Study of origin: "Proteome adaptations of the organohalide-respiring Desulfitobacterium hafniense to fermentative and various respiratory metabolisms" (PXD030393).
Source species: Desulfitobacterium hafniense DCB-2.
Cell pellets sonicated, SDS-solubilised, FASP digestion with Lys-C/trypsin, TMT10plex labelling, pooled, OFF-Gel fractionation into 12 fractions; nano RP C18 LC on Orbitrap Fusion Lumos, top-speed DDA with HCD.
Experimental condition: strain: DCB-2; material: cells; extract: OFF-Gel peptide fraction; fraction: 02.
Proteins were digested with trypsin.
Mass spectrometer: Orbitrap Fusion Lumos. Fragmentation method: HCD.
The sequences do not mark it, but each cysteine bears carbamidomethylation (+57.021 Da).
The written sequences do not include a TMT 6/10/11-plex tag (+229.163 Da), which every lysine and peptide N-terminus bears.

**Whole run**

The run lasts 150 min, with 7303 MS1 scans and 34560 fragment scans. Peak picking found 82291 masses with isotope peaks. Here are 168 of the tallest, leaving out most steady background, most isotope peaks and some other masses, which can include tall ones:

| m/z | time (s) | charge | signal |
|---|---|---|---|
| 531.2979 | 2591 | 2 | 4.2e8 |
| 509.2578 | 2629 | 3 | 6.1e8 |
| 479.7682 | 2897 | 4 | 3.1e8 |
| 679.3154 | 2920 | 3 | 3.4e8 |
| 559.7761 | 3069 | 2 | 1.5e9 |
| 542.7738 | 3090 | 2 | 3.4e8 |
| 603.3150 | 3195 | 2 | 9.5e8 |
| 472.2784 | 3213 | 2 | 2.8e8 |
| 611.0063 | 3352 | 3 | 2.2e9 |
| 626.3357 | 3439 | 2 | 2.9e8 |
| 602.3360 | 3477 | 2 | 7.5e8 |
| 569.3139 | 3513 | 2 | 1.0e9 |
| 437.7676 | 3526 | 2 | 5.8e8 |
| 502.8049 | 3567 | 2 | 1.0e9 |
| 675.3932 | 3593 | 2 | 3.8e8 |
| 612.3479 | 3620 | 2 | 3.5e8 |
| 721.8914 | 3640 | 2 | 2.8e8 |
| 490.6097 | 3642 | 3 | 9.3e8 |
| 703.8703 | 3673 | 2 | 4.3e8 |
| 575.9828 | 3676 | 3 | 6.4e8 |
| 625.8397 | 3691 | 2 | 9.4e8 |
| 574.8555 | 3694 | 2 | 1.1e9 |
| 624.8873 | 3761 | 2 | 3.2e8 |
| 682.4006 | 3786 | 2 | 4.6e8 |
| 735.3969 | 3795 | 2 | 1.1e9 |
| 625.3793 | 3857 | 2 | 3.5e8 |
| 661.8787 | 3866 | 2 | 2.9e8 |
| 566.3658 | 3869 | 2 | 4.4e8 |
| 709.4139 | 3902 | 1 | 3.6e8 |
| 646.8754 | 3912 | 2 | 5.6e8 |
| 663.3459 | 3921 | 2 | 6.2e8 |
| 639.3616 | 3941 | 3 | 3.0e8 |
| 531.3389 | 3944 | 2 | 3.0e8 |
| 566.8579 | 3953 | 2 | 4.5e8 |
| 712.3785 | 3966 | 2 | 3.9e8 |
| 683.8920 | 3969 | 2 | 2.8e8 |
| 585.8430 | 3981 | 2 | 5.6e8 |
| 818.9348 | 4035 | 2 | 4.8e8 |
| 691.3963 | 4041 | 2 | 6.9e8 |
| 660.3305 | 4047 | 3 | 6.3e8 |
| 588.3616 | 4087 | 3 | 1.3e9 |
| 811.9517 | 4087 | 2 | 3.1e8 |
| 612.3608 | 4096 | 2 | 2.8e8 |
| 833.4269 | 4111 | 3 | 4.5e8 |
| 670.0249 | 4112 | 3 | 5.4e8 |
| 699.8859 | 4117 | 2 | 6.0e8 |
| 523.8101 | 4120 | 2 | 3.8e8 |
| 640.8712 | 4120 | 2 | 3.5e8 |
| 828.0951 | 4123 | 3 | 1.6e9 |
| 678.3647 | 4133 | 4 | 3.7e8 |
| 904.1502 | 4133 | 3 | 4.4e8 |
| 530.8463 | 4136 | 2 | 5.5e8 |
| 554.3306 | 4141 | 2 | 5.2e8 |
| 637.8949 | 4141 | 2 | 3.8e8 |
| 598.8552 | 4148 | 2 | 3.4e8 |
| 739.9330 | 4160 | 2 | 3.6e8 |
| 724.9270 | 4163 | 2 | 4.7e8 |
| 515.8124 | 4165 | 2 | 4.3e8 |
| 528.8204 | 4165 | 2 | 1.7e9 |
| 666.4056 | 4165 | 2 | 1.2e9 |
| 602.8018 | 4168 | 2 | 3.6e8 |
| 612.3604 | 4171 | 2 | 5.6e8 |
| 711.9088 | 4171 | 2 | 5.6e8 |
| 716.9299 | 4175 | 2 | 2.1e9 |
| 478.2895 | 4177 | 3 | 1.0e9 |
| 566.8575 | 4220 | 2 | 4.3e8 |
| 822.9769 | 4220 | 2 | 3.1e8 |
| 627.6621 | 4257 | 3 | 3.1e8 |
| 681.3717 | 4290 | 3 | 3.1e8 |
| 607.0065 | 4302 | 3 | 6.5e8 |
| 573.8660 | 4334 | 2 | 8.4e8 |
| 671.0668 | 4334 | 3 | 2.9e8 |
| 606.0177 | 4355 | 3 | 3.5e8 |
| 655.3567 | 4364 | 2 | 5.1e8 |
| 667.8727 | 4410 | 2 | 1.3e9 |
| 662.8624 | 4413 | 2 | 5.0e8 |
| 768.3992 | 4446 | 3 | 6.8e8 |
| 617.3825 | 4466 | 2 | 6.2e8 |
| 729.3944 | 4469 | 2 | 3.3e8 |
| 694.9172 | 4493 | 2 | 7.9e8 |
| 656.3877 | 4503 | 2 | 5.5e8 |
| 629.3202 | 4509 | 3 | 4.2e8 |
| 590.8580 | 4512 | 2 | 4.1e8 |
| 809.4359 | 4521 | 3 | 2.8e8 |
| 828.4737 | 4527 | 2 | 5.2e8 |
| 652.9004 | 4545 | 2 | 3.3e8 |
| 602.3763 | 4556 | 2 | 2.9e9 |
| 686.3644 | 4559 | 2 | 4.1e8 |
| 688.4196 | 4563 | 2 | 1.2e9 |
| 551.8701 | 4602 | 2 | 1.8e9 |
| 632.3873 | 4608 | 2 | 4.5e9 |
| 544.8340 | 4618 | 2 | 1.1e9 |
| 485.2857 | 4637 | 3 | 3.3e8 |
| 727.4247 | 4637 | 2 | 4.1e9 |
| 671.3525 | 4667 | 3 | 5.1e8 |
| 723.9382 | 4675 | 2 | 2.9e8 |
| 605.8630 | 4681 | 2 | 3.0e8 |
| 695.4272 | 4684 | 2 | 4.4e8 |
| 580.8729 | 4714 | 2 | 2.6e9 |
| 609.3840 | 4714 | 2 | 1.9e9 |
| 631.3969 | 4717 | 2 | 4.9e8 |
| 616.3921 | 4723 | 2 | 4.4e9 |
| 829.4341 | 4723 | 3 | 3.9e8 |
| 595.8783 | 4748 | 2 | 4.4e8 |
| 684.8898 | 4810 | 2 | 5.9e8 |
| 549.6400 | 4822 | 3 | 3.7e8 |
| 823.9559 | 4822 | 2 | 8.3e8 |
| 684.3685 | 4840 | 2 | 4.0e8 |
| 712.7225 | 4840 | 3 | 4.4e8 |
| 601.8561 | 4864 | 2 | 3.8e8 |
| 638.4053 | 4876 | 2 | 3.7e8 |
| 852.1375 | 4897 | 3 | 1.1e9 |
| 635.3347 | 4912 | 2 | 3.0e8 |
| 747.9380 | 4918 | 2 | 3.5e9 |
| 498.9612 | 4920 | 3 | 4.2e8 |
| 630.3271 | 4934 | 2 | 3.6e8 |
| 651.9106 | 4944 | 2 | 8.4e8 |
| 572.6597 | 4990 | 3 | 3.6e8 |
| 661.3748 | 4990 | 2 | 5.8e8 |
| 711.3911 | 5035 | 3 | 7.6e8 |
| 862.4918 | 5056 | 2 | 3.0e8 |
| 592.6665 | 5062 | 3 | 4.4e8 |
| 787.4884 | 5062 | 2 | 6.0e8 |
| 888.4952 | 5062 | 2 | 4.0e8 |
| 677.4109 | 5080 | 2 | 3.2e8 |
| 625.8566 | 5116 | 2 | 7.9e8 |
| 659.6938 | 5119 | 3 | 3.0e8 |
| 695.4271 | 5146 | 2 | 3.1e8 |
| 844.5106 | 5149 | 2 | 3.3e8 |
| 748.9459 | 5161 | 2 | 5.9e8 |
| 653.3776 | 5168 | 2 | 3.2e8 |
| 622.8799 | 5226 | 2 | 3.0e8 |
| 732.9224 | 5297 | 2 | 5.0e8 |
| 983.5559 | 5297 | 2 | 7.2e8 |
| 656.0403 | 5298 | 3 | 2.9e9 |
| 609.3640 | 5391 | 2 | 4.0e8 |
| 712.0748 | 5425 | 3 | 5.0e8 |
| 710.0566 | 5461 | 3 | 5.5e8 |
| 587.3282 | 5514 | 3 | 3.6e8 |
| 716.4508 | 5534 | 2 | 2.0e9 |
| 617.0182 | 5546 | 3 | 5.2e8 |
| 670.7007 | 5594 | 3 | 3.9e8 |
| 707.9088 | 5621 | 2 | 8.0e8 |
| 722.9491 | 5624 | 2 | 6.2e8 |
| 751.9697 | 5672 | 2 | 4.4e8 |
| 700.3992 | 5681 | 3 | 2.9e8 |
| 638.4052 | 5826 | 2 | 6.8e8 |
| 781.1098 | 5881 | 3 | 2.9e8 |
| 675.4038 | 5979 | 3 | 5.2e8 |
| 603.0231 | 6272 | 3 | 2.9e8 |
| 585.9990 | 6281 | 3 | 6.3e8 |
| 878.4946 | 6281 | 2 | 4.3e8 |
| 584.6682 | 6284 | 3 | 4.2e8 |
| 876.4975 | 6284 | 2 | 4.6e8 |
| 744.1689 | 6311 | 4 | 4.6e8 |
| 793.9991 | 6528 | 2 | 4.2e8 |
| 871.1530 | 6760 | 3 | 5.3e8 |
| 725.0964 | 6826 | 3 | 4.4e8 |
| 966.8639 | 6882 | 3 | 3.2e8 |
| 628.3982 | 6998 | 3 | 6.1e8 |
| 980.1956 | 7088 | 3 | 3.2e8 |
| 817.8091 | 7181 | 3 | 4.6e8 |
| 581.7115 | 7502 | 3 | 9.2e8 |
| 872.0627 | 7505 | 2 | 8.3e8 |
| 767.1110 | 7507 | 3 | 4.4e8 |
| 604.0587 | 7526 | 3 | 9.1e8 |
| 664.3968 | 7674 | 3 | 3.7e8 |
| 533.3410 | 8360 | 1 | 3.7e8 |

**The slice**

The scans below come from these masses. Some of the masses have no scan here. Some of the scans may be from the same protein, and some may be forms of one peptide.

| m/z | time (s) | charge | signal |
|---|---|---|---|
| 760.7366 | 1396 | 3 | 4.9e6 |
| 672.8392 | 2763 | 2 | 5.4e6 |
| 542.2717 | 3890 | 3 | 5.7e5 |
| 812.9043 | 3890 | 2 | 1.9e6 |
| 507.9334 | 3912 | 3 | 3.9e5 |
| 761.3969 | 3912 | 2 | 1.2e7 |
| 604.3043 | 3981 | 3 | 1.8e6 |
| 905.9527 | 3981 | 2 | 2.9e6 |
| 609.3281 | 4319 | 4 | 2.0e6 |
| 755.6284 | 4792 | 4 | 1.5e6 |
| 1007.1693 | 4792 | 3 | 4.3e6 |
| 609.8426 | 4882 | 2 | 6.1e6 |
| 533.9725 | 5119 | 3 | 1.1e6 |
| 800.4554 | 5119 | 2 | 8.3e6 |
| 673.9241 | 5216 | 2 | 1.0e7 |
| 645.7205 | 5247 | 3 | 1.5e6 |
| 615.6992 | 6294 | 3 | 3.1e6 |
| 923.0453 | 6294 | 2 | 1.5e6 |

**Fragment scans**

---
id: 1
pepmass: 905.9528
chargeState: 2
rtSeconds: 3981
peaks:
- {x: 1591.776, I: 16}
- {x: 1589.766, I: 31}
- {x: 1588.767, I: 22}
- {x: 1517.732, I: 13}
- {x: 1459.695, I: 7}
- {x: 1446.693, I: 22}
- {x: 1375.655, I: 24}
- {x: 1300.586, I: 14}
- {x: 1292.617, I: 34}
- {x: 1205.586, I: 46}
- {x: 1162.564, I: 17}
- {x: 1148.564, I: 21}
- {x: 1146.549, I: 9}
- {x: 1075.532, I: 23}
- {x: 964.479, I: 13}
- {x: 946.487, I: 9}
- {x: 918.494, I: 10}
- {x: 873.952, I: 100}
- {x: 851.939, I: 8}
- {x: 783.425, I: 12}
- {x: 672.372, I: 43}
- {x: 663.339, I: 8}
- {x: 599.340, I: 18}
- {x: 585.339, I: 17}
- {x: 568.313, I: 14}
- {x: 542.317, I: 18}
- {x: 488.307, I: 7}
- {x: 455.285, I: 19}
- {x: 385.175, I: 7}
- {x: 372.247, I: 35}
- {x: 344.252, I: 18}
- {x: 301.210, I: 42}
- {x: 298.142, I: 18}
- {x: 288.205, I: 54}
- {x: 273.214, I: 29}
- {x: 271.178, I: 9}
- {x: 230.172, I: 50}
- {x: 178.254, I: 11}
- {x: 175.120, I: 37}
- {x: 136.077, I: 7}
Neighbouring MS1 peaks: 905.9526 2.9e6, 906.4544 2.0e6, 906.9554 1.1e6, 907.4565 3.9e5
Labelled peaks: 175.120: y1 +R; 288.205: y2 +I; 585.339: y5 +PAE; 672.372: y6 +S; 964.479: y8 +YE; 1148.564: y10 +PS; 1205.586: y11 +G; 1292.617: y12 +S; 301.210: b1 +A; 372.247: b2 +A; 663.339: b5 +M(ox)SG; 271.178: y2-NH3; 568.313: y5-NH3; 1375.655: y13-CH4SO; 1446.693: y14-CH4SO; 455.285: b3-CH4SO; 542.317: b4-CH4SO; 599.340: b5-CH4SO; 783.425: b7-CH4SO; 946.487: b8-CH4SO; 1075.532: b9-CH4SO; 1162.564: b10-CH4SO; 1459.695: b13-CH4SO; 273.214: a1; 344.252: a2; 873.952: precursor-CH4SO++; 298.142: int(PAE); 385.175: int(ESPA); 136.077: immonium Y; 230.172: whole tag
Top candidate: AAM(ox)SGPSYESPAEIR
Estimated probability: 0.99
From: Purine nucleoside phosphorylase (Dhaf_3448, B8FPN4)

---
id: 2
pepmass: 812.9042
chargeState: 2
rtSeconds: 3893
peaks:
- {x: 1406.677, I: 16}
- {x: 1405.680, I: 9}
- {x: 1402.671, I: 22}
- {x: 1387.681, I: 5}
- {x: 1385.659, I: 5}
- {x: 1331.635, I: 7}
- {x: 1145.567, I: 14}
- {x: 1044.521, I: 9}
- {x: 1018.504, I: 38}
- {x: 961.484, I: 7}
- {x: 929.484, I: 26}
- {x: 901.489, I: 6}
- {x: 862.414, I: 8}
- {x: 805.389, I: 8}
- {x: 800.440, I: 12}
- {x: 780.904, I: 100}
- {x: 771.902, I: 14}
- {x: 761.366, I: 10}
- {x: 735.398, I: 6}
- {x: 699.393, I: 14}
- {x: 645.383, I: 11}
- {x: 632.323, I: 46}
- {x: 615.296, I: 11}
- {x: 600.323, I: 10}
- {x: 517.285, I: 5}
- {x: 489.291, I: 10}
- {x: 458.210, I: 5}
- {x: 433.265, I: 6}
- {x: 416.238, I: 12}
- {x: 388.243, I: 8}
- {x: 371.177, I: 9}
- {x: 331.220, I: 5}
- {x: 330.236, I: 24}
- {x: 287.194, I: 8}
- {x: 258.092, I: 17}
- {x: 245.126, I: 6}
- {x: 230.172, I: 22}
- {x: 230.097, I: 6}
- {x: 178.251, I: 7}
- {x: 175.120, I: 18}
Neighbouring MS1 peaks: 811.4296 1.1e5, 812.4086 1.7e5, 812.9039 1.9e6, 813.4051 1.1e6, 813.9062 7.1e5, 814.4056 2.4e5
Labelled peaks: 175.120: y1 +R; 632.323: y5; 761.366: y6 +E; 862.414: y7 +T; 961.484: y8 +V; 287.194: b1 +G; 416.238: b2 +E; 517.285: b3 +T; 245.126: y2-NH3; 615.296: y5-NH3; 1044.521: y9-CH4SO; 1145.567: y10-CH4SO; 600.323: b4-CH4SO; 699.393: b5-CH4SO; 800.440: b6-CH4SO; 929.484: b7-CH4SO; 388.243: a2; 489.291: a3; 780.904: precursor-CH4SO++; 371.177: int(PCL); 458.210: int(PCLS); 230.172: whole tag
Top candidate: GETM(ox)VTEPCLSR
Estimated probability: 0.99
From: 3-phosphoshikimate 1-carboxyvinyltransferase (aroA, B8G2R0)

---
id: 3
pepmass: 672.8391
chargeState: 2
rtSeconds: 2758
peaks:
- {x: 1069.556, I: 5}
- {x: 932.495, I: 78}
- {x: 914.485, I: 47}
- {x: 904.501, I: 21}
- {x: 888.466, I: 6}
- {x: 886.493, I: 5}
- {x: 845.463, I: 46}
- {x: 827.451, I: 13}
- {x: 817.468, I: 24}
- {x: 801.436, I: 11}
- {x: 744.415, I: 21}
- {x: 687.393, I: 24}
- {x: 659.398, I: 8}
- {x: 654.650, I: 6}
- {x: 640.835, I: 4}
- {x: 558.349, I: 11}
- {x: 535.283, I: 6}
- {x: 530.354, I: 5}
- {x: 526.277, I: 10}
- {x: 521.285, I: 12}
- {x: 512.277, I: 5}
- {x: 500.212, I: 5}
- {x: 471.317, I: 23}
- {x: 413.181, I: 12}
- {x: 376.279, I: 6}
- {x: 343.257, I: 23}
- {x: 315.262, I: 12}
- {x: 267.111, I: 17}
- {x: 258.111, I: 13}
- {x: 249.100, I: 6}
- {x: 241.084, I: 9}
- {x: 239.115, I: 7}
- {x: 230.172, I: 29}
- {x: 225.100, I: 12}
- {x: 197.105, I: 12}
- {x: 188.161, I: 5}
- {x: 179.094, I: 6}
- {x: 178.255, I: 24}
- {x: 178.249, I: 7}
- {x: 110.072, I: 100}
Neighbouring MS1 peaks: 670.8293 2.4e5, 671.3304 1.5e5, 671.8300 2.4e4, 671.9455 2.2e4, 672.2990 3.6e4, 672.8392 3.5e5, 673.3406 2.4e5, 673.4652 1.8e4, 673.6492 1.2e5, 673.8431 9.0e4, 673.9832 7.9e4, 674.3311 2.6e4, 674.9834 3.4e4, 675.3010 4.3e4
Labelled peaks: 413.181: y3 +HEQ; 500.212: y4 +S; 343.257: b1 +I; 471.317: b2 +Q; 558.349: b3 +S; 687.393: b4 +E; 744.415: b5 +G; 845.463: b6 +T; 932.495: b7 +S; 1069.556: b8 +H; 535.283: b8++; 258.111: y2-H2O; 827.451: b6-H2O; 914.485: b7-H2O; 526.277: b8-H2O++; 315.262: a1; 530.354: a3; 659.398: a4; 817.468: a6; 904.501: a7; 197.105: int(SH-CO); 225.100: int(SH); 239.115: int(HE-CO); 249.100: int(HE-H2O); 267.111: int(HE); 110.072: immonium H; 230.172: whole tag
Top candidate: IQSEGTSHEQ
Estimated probability: 0.99
From: Efflux transporter, RND family, MFP subunit (Dhaf_3233, B8G1J9)

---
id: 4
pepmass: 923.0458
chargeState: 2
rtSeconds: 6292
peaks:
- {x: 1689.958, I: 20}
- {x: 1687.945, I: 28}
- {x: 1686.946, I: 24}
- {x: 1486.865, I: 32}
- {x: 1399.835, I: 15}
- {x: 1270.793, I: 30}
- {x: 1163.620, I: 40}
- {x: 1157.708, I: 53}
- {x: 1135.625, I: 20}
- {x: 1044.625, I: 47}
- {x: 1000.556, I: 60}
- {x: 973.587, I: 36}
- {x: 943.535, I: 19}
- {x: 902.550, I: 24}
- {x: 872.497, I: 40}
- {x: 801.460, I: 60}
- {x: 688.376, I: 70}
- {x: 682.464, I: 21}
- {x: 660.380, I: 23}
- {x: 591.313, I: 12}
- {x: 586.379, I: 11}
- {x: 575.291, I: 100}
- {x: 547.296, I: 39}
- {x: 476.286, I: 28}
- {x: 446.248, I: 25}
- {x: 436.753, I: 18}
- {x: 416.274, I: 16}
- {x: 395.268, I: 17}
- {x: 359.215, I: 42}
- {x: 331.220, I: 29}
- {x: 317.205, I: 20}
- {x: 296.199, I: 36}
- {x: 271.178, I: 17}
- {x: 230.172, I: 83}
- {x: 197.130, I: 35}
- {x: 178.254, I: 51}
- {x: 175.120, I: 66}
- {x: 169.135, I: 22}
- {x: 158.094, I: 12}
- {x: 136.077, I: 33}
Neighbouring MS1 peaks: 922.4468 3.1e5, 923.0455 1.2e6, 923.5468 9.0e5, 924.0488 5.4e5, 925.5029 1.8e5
Labelled peaks: 175.120: y1 +R; 682.464: y6; 902.550: y8 +GY; 973.587: y9 +A; 1044.625: y10 +A; 1157.708: y11 +L; 1270.793: y12 +I; 1399.835: y13 +E; 1486.865: y14 +S; 359.215: b1 +E; 446.248: b2 +S; 575.291: b3 +E; 688.376: b4 +I; 801.460: b5 +L; 872.497: b6 +A; 943.535: b7 +A; 1000.556: b8 +G; 1163.620: b9 +Y; 158.094: y1-NH3; 271.178: y2-NH3; 331.220: a1; 547.296: a3; 660.380: a4; 1135.625: a9; 169.135: int(PV-CO); 197.130: int(PV); 296.199: int(PVV); 395.268: int(PVVV); 136.077: immonium Y; 230.172: whole tag
Top candidate: ESEILAAGYPVVVIR
Estimated probability: 0.99
From: Efflux transporter, RND family, MFP subunit (Dhaf_3233, B8G1J9)

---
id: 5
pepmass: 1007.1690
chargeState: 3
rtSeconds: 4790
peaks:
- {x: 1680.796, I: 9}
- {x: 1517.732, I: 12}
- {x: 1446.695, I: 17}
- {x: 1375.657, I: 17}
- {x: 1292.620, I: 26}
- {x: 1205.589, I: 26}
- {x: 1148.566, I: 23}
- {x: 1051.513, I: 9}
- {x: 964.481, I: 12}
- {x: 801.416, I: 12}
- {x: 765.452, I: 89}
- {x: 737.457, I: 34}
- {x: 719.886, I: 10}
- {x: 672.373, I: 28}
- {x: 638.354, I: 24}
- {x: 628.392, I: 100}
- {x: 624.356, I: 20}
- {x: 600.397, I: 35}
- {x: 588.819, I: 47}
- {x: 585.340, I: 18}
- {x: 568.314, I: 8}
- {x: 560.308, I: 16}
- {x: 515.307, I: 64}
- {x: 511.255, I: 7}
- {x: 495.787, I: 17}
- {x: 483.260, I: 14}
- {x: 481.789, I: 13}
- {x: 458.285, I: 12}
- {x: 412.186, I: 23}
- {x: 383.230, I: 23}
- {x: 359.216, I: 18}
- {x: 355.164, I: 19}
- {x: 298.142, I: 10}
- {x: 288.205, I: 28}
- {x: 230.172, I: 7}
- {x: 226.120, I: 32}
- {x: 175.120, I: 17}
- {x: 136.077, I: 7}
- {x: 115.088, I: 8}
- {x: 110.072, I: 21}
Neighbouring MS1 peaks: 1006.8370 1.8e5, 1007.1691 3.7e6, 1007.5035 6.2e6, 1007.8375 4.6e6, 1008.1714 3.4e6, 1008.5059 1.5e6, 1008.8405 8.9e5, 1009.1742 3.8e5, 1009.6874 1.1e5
Against scan 1, the neutral mass is about 1208.59 Da heavier. The peaks in common include scan 1's y1, y2, y5, y6, y8, y10, y11 and y12.
Labelled peaks: 175.120: y1 +R; 288.205: y2 +I; 585.340: y5 +PAE; 672.373: y6 +S; 801.416: y7 +E; 964.481: y8 +Y; 1051.513: y9 +S; 1148.566: y10 +P; 1205.589: y11 +G; 1292.620: y12 +S; 359.216: b1 +E; 458.285: b2 +V; 515.307: b3 +G; 628.392: b4 +I; 765.452: b5 +H; 383.230: b5++; 495.787: b7++ +PQ; 560.308: b8++ +E; 588.819: b9++ +G; 638.354: b10++ +V; 719.886: b11++ +Y; 568.314: y5-NH3; 1375.657: y13-CH4SO; 1446.695: y14-CH4SO; 1517.732: y15-CH4SO; 1680.796: y16-CH4SO; 600.397: a4; 737.457: a5; 226.120: int(PQ); 298.142: int(PAE); 355.164: int(PQE); 412.186: int(PQEG); 511.255: int(PQEGV); 110.072: immonium H; 136.077: immonium Y; 230.172: whole tag
Top candidate: EVGIHPQEGVYAAM(ox)SGPSYESPAEIR
Estimated probability: 0.99
From: Purine nucleoside phosphorylase (Dhaf_3448, B8FPN4)

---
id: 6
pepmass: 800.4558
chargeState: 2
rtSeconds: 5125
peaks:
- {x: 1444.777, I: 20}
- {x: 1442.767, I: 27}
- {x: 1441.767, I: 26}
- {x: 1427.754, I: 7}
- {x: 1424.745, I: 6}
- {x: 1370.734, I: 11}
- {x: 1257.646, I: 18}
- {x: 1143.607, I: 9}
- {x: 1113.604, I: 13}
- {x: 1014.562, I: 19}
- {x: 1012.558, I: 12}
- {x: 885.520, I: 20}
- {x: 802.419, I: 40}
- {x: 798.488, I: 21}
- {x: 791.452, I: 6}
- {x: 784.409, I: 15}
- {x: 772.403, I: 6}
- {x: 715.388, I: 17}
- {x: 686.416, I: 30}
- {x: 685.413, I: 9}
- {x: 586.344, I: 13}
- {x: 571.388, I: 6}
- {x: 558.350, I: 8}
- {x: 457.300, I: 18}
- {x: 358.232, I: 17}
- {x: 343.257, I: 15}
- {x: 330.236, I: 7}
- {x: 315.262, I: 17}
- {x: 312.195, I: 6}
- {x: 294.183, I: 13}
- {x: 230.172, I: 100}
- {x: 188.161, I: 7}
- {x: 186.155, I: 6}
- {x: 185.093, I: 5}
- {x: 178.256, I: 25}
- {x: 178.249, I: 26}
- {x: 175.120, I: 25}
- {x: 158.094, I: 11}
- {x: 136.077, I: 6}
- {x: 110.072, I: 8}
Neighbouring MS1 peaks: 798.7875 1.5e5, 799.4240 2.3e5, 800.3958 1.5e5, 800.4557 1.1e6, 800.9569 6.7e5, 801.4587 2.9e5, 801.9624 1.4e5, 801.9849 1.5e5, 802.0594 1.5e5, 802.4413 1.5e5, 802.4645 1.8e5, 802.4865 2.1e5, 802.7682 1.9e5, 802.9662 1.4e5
Labelled peaks: 175.120: y1 +R; 798.488: y7; 885.520: y8 +S; 1014.562: y9 +E; 1143.607: y10 +E; 1257.646: y11 +N; 343.257: b1 +L; 457.300: b2 +N; 586.344: b3 +E; 715.388: b4 +E; 802.419: b5 +S; 1012.558: b7 +PL; 1113.604: b8 +T; 158.094: y1-NH3; 784.409: b5-H2O; 315.262: a1; 558.350: a3; 791.452: precursor-H2O++; 185.093: int(SP); 294.183: int(PLT-H2O); 312.195: int(PLT); 230.172: whole tag
Top candidate: LNEESPLTAQLR
Estimated probability: 0.99
From: Phosphohistidine phosphatase, SixA (Dhaf_2108, B8FS06)

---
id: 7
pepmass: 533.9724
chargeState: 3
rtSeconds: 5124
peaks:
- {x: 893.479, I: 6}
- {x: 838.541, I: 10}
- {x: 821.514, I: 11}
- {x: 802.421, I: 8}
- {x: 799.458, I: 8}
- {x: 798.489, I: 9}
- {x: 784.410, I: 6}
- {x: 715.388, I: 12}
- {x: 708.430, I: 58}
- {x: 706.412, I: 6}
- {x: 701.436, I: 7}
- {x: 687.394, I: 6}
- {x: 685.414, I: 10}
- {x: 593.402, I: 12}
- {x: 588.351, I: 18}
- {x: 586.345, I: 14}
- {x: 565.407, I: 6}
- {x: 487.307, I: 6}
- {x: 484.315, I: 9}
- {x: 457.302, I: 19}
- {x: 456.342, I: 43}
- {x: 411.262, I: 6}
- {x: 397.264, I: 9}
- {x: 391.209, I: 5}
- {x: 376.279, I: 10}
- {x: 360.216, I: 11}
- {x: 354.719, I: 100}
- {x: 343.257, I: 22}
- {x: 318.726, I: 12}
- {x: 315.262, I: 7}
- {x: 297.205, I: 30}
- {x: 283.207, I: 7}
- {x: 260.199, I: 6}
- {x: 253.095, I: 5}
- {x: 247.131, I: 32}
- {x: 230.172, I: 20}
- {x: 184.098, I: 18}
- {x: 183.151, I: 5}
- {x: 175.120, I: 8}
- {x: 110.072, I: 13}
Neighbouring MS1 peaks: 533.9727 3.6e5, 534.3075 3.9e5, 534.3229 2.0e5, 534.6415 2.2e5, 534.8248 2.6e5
Same neutral mass as scan 6, at another charge and at about the same time. The peaks in common include that scan's b1, b2, b3, b4, b5, y1 and y7.
Labelled peaks: 175.120: y1 +R; 487.307: y4 +AQL; 588.351: y5 +T; 701.436: y6 +L; 798.489: y7 +P; 343.257: b1 +L; 457.302: b2 +N; 586.345: b3 +E; 715.388: b4 +E; 802.421: b5 +S; 784.410: b5-H2O; 315.262: a1; 687.394: a4; 230.172: whole tag
Top candidate: LNEESPLTAQLR
Estimated probability: 0.99
From: Phosphohistidine phosphatase, SixA (Dhaf_2108, B8FS06)

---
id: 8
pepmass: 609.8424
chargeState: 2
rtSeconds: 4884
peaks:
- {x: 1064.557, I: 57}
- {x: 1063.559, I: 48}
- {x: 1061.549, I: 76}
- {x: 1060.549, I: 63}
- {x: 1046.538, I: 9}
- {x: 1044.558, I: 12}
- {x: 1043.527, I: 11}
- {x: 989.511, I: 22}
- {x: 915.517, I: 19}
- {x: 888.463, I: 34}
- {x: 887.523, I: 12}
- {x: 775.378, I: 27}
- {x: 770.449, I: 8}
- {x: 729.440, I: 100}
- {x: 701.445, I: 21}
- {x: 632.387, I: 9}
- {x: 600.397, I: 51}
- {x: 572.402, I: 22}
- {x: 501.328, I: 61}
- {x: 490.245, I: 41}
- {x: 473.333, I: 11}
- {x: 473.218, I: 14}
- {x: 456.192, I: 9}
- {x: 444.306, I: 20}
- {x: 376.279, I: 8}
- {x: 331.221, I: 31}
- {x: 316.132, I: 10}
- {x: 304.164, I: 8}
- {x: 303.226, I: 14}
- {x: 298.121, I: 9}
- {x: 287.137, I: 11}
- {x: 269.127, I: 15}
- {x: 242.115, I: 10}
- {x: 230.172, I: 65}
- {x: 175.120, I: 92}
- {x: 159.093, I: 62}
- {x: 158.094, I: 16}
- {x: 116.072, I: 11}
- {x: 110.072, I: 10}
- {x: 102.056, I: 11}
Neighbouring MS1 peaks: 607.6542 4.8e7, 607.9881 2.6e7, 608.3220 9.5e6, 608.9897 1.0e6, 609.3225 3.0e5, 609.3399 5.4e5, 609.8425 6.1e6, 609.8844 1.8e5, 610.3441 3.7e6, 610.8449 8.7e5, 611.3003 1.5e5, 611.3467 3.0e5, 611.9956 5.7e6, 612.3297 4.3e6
Labelled peaks: 175.120: y1 +R; 304.164: y2 +E; 490.245: y3 +W; 775.378: y6 +GVE; 888.463: y7 +L; 331.221: b1 +T; 444.306: b2 +L; 501.328: b3 +G; 600.397: b4 +V; 729.440: b5 +E; 915.517: b6 +W; 1044.558: b7 +E; 158.094: y1-NH3; 287.137: y2-NH3; 473.218: y3-NH3; 303.226: a1; 473.333: a3; 572.402: a4; 701.445: a5; 887.523: a6; 298.121: int(EW-H2O); 316.132: int(EW); 102.056: immonium E; 159.093: immonium W; 230.172: whole tag
Top candidate: TLGVEWER
Estimated probability: 0.99
From: 3-phosphoshikimate 1-carboxyvinyltransferase (aroA, B8G2R0)

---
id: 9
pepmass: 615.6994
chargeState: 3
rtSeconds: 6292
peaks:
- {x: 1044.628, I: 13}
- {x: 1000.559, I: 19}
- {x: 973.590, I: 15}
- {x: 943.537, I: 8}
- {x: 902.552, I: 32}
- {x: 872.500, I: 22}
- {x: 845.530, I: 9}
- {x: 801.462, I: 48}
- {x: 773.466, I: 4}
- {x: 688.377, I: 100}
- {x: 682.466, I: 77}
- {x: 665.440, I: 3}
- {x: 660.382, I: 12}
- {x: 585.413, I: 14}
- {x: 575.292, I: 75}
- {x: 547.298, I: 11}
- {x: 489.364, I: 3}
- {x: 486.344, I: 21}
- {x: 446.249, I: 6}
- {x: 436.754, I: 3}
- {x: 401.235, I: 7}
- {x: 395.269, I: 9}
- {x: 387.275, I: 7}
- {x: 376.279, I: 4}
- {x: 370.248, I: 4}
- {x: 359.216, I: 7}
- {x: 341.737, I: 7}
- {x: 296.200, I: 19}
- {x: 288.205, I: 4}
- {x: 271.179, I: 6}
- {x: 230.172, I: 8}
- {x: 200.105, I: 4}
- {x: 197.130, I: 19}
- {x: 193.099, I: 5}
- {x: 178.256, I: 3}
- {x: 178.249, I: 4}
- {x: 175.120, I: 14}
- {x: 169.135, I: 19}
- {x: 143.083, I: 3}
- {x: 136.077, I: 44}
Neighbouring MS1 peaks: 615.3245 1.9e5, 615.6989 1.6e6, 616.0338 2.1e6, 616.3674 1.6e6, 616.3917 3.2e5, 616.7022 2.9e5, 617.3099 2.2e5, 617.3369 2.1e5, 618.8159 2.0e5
The same neutral mass as scan 4, at another charge and at about the same time. Recurring here: scan 4's b6, b7, b8, y1, y6, y8, y9 and y10.
Labelled peaks: 175.120: y1 +R; 288.205: y2 +I; 387.275: y3 +V; 486.344: y4 +V; 585.413: y5 +V; 682.466: y6 +P; 341.737: y6++; 845.530: y7 +Y; 902.552: y8 +G; 973.590: y9 +A; 1044.628: y10 +A; 359.216: b1 +E; 446.249: b2 +S; 575.292: b3 +E; 688.377: b4 +I; 801.462: b5 +L; 872.500: b6 +A; 943.537: b7 +A; 1000.559: b8 +G; 271.179: y2-NH3; 370.248: y3-NH3; 665.440: y6-NH3; 547.298: a3; 660.382: a4; 773.466: a5; 143.083: int(AA); 169.135: int(PV-CO); 197.130: int(PV); 200.105: int(AAG); 296.200: int(PVV); 395.269: int(PVVV); 136.077: immonium Y; 230.172: whole tag
Top candidate: ESEILAAGYPVVVIR
Estimated probability: 0.99
From: Efflux transporter, RND family, MFP subunit (Dhaf_3233, B8G1J9)

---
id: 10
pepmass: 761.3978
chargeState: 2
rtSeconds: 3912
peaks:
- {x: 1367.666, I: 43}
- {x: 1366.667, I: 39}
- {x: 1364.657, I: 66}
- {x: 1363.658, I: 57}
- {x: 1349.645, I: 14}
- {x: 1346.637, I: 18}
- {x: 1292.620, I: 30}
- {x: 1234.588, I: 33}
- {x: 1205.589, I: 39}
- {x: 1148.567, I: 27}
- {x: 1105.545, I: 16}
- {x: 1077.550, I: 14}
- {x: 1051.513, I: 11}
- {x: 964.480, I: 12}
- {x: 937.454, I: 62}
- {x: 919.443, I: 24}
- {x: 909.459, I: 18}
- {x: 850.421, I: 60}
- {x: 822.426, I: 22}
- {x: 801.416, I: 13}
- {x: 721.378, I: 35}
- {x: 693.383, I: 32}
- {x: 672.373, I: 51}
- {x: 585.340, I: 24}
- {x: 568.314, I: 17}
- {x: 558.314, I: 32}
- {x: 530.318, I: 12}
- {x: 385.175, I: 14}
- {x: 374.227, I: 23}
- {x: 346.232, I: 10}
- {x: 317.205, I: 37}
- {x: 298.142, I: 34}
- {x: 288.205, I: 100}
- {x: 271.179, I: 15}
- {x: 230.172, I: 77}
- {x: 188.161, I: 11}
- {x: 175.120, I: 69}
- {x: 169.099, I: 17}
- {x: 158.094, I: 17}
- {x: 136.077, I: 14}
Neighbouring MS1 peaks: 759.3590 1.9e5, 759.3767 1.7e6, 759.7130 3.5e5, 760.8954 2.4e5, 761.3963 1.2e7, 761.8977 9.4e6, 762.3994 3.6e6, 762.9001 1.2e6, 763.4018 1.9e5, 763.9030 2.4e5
Compared with scan 1, this peptide measures about 289.11 Da lighter. Shared peaks include that scan's y1, y2, y5, y6, y8, y10 and y11. Shifted by that mass: scan 1's b5 to 374.227 (b2 here).
Labelled peaks: 175.120: y1 +R; 288.205: y2 +I; 585.340: y5 +PAE; 672.373: y6 +S; 801.416: y7 +E; 964.480: y8 +Y; 1051.513: y9 +S; 1148.567: y10 +P; 1205.589: y11 +G; 317.205: b1 +S; 374.227: b2 +G; 558.314: b4 +PS; 721.378: b5 +Y; 850.421: b6 +E; 937.454: b7 +S; 1105.545: b9 +PA; 1234.588: b10 +E; 158.094: y1-NH3; 271.179: y2-NH3; 568.314: y5-NH3; 919.443: b7-H2O; 346.232: a2; 530.318: a4; 693.383: a5; 822.426: a6; 909.459: a7; 1077.550: a9; 169.099: int(PA); 298.142: int(PAE); 385.175: int(ESPA); 136.077: immonium Y; 230.172: whole tag
Top candidate: SGPSYESPAEIR
Estimated probability: 0.99
From: Purine nucleoside phosphorylase (Dhaf_3448, B8FPN4)

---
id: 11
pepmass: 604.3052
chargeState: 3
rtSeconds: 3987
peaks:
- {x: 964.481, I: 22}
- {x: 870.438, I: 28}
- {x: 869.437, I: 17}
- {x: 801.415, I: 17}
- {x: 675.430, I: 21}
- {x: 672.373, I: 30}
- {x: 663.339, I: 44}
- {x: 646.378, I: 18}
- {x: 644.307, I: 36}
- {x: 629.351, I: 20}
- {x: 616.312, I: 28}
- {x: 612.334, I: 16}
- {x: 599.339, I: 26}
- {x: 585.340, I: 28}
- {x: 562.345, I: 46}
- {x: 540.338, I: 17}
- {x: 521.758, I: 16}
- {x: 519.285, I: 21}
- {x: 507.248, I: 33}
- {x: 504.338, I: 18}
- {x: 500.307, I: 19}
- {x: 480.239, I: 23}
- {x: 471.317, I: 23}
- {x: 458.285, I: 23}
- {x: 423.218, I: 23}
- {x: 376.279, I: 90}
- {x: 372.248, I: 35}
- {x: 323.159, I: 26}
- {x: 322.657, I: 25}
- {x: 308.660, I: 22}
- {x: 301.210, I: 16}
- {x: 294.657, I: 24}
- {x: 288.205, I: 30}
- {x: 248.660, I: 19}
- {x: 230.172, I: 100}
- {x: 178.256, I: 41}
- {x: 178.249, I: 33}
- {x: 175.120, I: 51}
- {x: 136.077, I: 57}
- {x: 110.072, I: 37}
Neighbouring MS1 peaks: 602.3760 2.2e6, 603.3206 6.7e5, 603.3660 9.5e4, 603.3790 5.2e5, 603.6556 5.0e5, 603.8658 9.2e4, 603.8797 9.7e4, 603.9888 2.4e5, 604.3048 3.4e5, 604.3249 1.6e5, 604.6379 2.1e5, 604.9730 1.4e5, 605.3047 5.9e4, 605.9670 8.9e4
Same neutral mass as scan 1, in a different charge state and at about the same time. Shared peaks include that scan's b1, b2, b5, y1, y2, y5, y6 and y8.
Labelled peaks: 175.120: y1 +R; 288.205: y2 +I; 585.340: y5 +PAE; 672.373: y6 +S; 801.415: y7 +E; 964.481: y8 +Y; 301.210: b1 +A; 372.248: b2 +A; 519.285: b3 +M(ox); 663.339: b5 +SG; 599.339: b5-CH4SO; 136.077: immonium Y; 230.172: whole tag
Top candidate: AAM(ox)SGPSYESPAEIR
Estimated probability: 0.99
From: Purine nucleoside phosphorylase (Dhaf_3448, B8FPN4)

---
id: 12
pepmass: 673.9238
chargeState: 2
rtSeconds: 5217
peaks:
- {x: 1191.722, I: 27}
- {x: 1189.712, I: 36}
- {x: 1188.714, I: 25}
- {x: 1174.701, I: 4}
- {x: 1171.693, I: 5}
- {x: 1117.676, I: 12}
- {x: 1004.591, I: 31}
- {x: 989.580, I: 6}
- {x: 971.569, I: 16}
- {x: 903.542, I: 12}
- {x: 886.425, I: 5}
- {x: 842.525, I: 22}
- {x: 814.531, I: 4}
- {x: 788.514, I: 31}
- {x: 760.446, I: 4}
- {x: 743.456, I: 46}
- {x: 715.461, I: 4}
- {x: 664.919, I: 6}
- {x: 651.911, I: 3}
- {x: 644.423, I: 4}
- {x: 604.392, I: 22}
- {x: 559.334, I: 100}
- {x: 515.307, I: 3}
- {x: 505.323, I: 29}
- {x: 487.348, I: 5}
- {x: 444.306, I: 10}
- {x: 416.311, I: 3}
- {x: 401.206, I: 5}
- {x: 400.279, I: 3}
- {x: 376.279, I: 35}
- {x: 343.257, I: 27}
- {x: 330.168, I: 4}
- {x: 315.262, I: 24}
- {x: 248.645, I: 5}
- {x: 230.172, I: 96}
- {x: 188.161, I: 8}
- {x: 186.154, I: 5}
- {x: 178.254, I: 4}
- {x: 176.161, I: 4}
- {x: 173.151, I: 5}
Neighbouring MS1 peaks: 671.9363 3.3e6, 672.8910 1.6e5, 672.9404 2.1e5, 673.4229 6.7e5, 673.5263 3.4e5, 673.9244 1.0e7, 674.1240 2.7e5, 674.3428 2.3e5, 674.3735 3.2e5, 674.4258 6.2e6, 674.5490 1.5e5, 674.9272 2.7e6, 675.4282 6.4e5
Labelled peaks: 376.279: y1 +K; 505.323: y2 +E; 604.392: y3 +V; 788.514: y5 +IA; 903.542: y6 +D; 1004.591: y7 +T; 343.257: b1 +L; 444.306: b2 +T; 559.334: b3 +D; 743.456: b5 +IA; 842.525: b6 +V; 971.569: b7 +E; 315.262: a1; 416.311: a2; 715.461: a5; 814.531: a6; 664.919: precursor-H2O++; 330.168: int(TDI); 401.206: int(TDIA); 230.172: whole tag
Top candidate: LTDIAVEK
Estimated probability: 0.99
From: Efflux transporter, RND family, MFP subunit (Dhaf_3233, B8G1J9)

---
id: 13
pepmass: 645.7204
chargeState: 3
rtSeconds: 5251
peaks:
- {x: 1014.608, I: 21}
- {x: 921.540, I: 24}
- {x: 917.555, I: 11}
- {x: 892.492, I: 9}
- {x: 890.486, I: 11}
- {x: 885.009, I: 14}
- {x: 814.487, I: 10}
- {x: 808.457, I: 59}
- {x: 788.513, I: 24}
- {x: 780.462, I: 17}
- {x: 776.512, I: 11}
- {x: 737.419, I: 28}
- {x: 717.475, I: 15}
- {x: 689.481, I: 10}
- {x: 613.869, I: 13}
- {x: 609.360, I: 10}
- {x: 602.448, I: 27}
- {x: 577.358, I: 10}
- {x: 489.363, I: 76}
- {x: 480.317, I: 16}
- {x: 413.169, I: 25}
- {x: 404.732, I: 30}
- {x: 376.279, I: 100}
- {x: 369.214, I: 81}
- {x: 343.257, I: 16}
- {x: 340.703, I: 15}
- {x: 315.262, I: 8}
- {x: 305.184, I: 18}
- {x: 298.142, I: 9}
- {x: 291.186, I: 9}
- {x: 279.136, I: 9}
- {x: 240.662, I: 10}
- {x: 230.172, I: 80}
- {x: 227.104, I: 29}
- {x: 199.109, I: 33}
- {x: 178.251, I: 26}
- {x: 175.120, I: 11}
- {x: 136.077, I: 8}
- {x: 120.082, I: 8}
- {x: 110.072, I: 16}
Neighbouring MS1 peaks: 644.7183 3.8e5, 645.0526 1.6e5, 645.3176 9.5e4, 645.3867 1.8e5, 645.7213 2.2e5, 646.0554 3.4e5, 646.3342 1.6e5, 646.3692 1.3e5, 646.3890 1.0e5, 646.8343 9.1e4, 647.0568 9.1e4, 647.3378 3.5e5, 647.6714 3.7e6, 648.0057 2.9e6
Labelled peaks: 376.279: y1 +K; 489.363: y2 +I; 602.448: y3 +L; 717.475: y4 +D; 788.513: y5 +A; 917.555: y6 +E; 1014.608: y7 +P; 343.257: b1 +L; 480.317: b2 +H; 240.662: b2++; 609.360: b3 +E; 305.184: b3++; 340.703: b4++ +A; 737.419: b5 +G; 369.214: b5++; 808.457: b6 +A; 404.732: b6++; 921.540: b7 +L; 315.262: a1; 780.462: a6; 199.109: int(PE-CO); 227.104: int(PE); 298.142: int(PEA); 413.169: int(PEAD); 110.072: immonium H; 230.172: whole tag
Top candidate: LHEAGALPEADLIK
Estimated probability: 0.99
From: Efflux transporter, RND family, MFP subunit (Dhaf_3233, B8G1J9)

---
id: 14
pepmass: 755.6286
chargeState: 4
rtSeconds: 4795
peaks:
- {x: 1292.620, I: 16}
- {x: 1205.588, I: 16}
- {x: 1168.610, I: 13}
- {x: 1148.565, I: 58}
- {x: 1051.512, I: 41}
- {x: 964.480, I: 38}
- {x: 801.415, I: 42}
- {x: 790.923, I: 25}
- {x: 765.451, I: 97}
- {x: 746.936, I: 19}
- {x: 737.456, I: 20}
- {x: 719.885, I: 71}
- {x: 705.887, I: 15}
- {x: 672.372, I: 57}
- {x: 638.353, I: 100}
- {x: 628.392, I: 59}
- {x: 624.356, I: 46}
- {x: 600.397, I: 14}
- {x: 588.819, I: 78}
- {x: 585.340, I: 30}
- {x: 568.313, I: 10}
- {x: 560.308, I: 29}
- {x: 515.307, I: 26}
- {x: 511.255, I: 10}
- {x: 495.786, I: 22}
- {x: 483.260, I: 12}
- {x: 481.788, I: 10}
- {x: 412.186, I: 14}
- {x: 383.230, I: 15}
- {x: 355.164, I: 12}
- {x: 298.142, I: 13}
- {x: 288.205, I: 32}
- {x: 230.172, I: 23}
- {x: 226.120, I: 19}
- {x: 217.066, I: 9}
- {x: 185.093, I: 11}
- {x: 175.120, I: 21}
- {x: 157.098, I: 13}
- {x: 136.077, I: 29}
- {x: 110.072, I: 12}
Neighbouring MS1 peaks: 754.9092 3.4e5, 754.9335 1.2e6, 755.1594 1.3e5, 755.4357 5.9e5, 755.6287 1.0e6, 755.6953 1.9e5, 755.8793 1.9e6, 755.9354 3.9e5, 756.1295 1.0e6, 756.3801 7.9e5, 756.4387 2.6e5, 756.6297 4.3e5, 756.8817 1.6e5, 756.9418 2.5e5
The same neutral mass as scan 5, at another charge and at about the same time. Recurring here: that scan's y5, y6, y7, y8, y9, y10, y11 and y12.
Labelled peaks: 175.120: y1 +R; 288.205: y2 +I; 585.340: y5 +PAE; 672.372: y6 +S; 801.415: y7 +E; 964.480: y8 +Y; 1051.512: y9 +S; 1148.565: y10 +P; 1205.588: y11 +G; 1292.620: y12 +S; 515.307: b3 +EVG; 628.392: b4 +I; 765.451: b5 +H; 383.230: b5++; 495.786: b7++ +PQ; 560.308: b8++ +E; 588.819: b9++ +G; 638.353: b10++ +V; 719.885: b11++ +Y; 790.923: b13++ +AA; 568.313: y5-NH3; 600.397: a4; 737.456: a5; 157.098: int(VG); 185.093: int(PS); 226.120: int(PQ); 298.142: int(PAE); 355.164: int(PQE); 412.186: int(PQEG); 511.255: int(PQEGV); 110.072: immonium H; 136.077: immonium Y; 230.172: whole tag
Top candidate: EVGIHPQEGVYAAM(ox)SGPSYESPAEIR
Estimated probability: 0.99
From: Purine nucleoside phosphorylase (Dhaf_3448, B8FPN4)

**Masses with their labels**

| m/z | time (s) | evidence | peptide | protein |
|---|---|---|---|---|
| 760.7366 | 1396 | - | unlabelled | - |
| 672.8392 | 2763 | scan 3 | IQSEGTSHEQ | Efflux transporter, RND family, MFP subunit (B8G1J9) |
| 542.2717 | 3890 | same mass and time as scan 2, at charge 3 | GETM(ox)VTEPCLSR | aroA |
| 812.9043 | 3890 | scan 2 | GETM(ox)VTEPCLSR | aroA |
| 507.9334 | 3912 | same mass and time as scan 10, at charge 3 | SGPSYESPAEIR | Purine nucleoside phosphorylase (B8FPN4) |
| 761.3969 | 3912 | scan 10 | SGPSYESPAEIR | Purine nucleoside phosphorylase (B8FPN4) |
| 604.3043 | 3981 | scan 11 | AAM(ox)SGPSYESPAEIR | Purine nucleoside phosphorylase (B8FPN4) |
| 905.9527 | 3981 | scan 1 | AAM(ox)SGPSYESPAEIR | Purine nucleoside phosphorylase (B8FPN4) |
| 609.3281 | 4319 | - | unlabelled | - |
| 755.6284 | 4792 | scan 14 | EVGIHPQEGVYAAM(ox)SGPSYESPAEIR | Purine nucleoside phosphorylase (B8FPN4) |
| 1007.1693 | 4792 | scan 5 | EVGIHPQEGVYAAM(ox)SGPSYESPAEIR | Purine nucleoside phosphorylase (B8FPN4) |
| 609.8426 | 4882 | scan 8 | TLGVEWER | aroA |
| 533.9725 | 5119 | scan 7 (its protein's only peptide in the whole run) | LNEESPLTAQLR | Phosphohistidine phosphatase, SixA (B8FS06) (rests on one peptide) |
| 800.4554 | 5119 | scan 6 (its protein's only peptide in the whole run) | LNEESPLTAQLR | Phosphohistidine phosphatase, SixA (B8FS06) (rests on one peptide) |
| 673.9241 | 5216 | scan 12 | LTDIAVEK | Efflux transporter, RND family, MFP subunit (B8G1J9) |
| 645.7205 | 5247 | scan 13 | LHEAGALPEADLIK | Efflux transporter, RND family, MFP subunit (B8G1J9) |
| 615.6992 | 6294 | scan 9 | ESEILAAGYPVVVIR | Efflux transporter, RND family, MFP subunit (B8G1J9) |
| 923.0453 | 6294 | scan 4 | ESEILAAGYPVVVIR | Efflux transporter, RND family, MFP subunit (B8G1J9) |

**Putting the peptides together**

- Scans 1, 5, 10, 11 and 14: 3 peptides of Purine nucleoside phosphorylase (Dhaf_3448, B8FPN4). These scans cover residues 178-203 of its 277 residues.
- Scans 2 and 8: 2 peptides of 3-phosphoshikimate 1-carboxyvinyltransferase (aroA, B8G2R0). These scans cover residues 65-72 and 189-200 of its 435 residues.
- Scans 3, 4, 9, 12 and 13: 4 peptides of Efflux transporter, RND family, MFP subunit (Dhaf_3233, B8G1J9). These scans cover residues 74-81, 130-143, 189-203 and 352-361 of its 361 residues.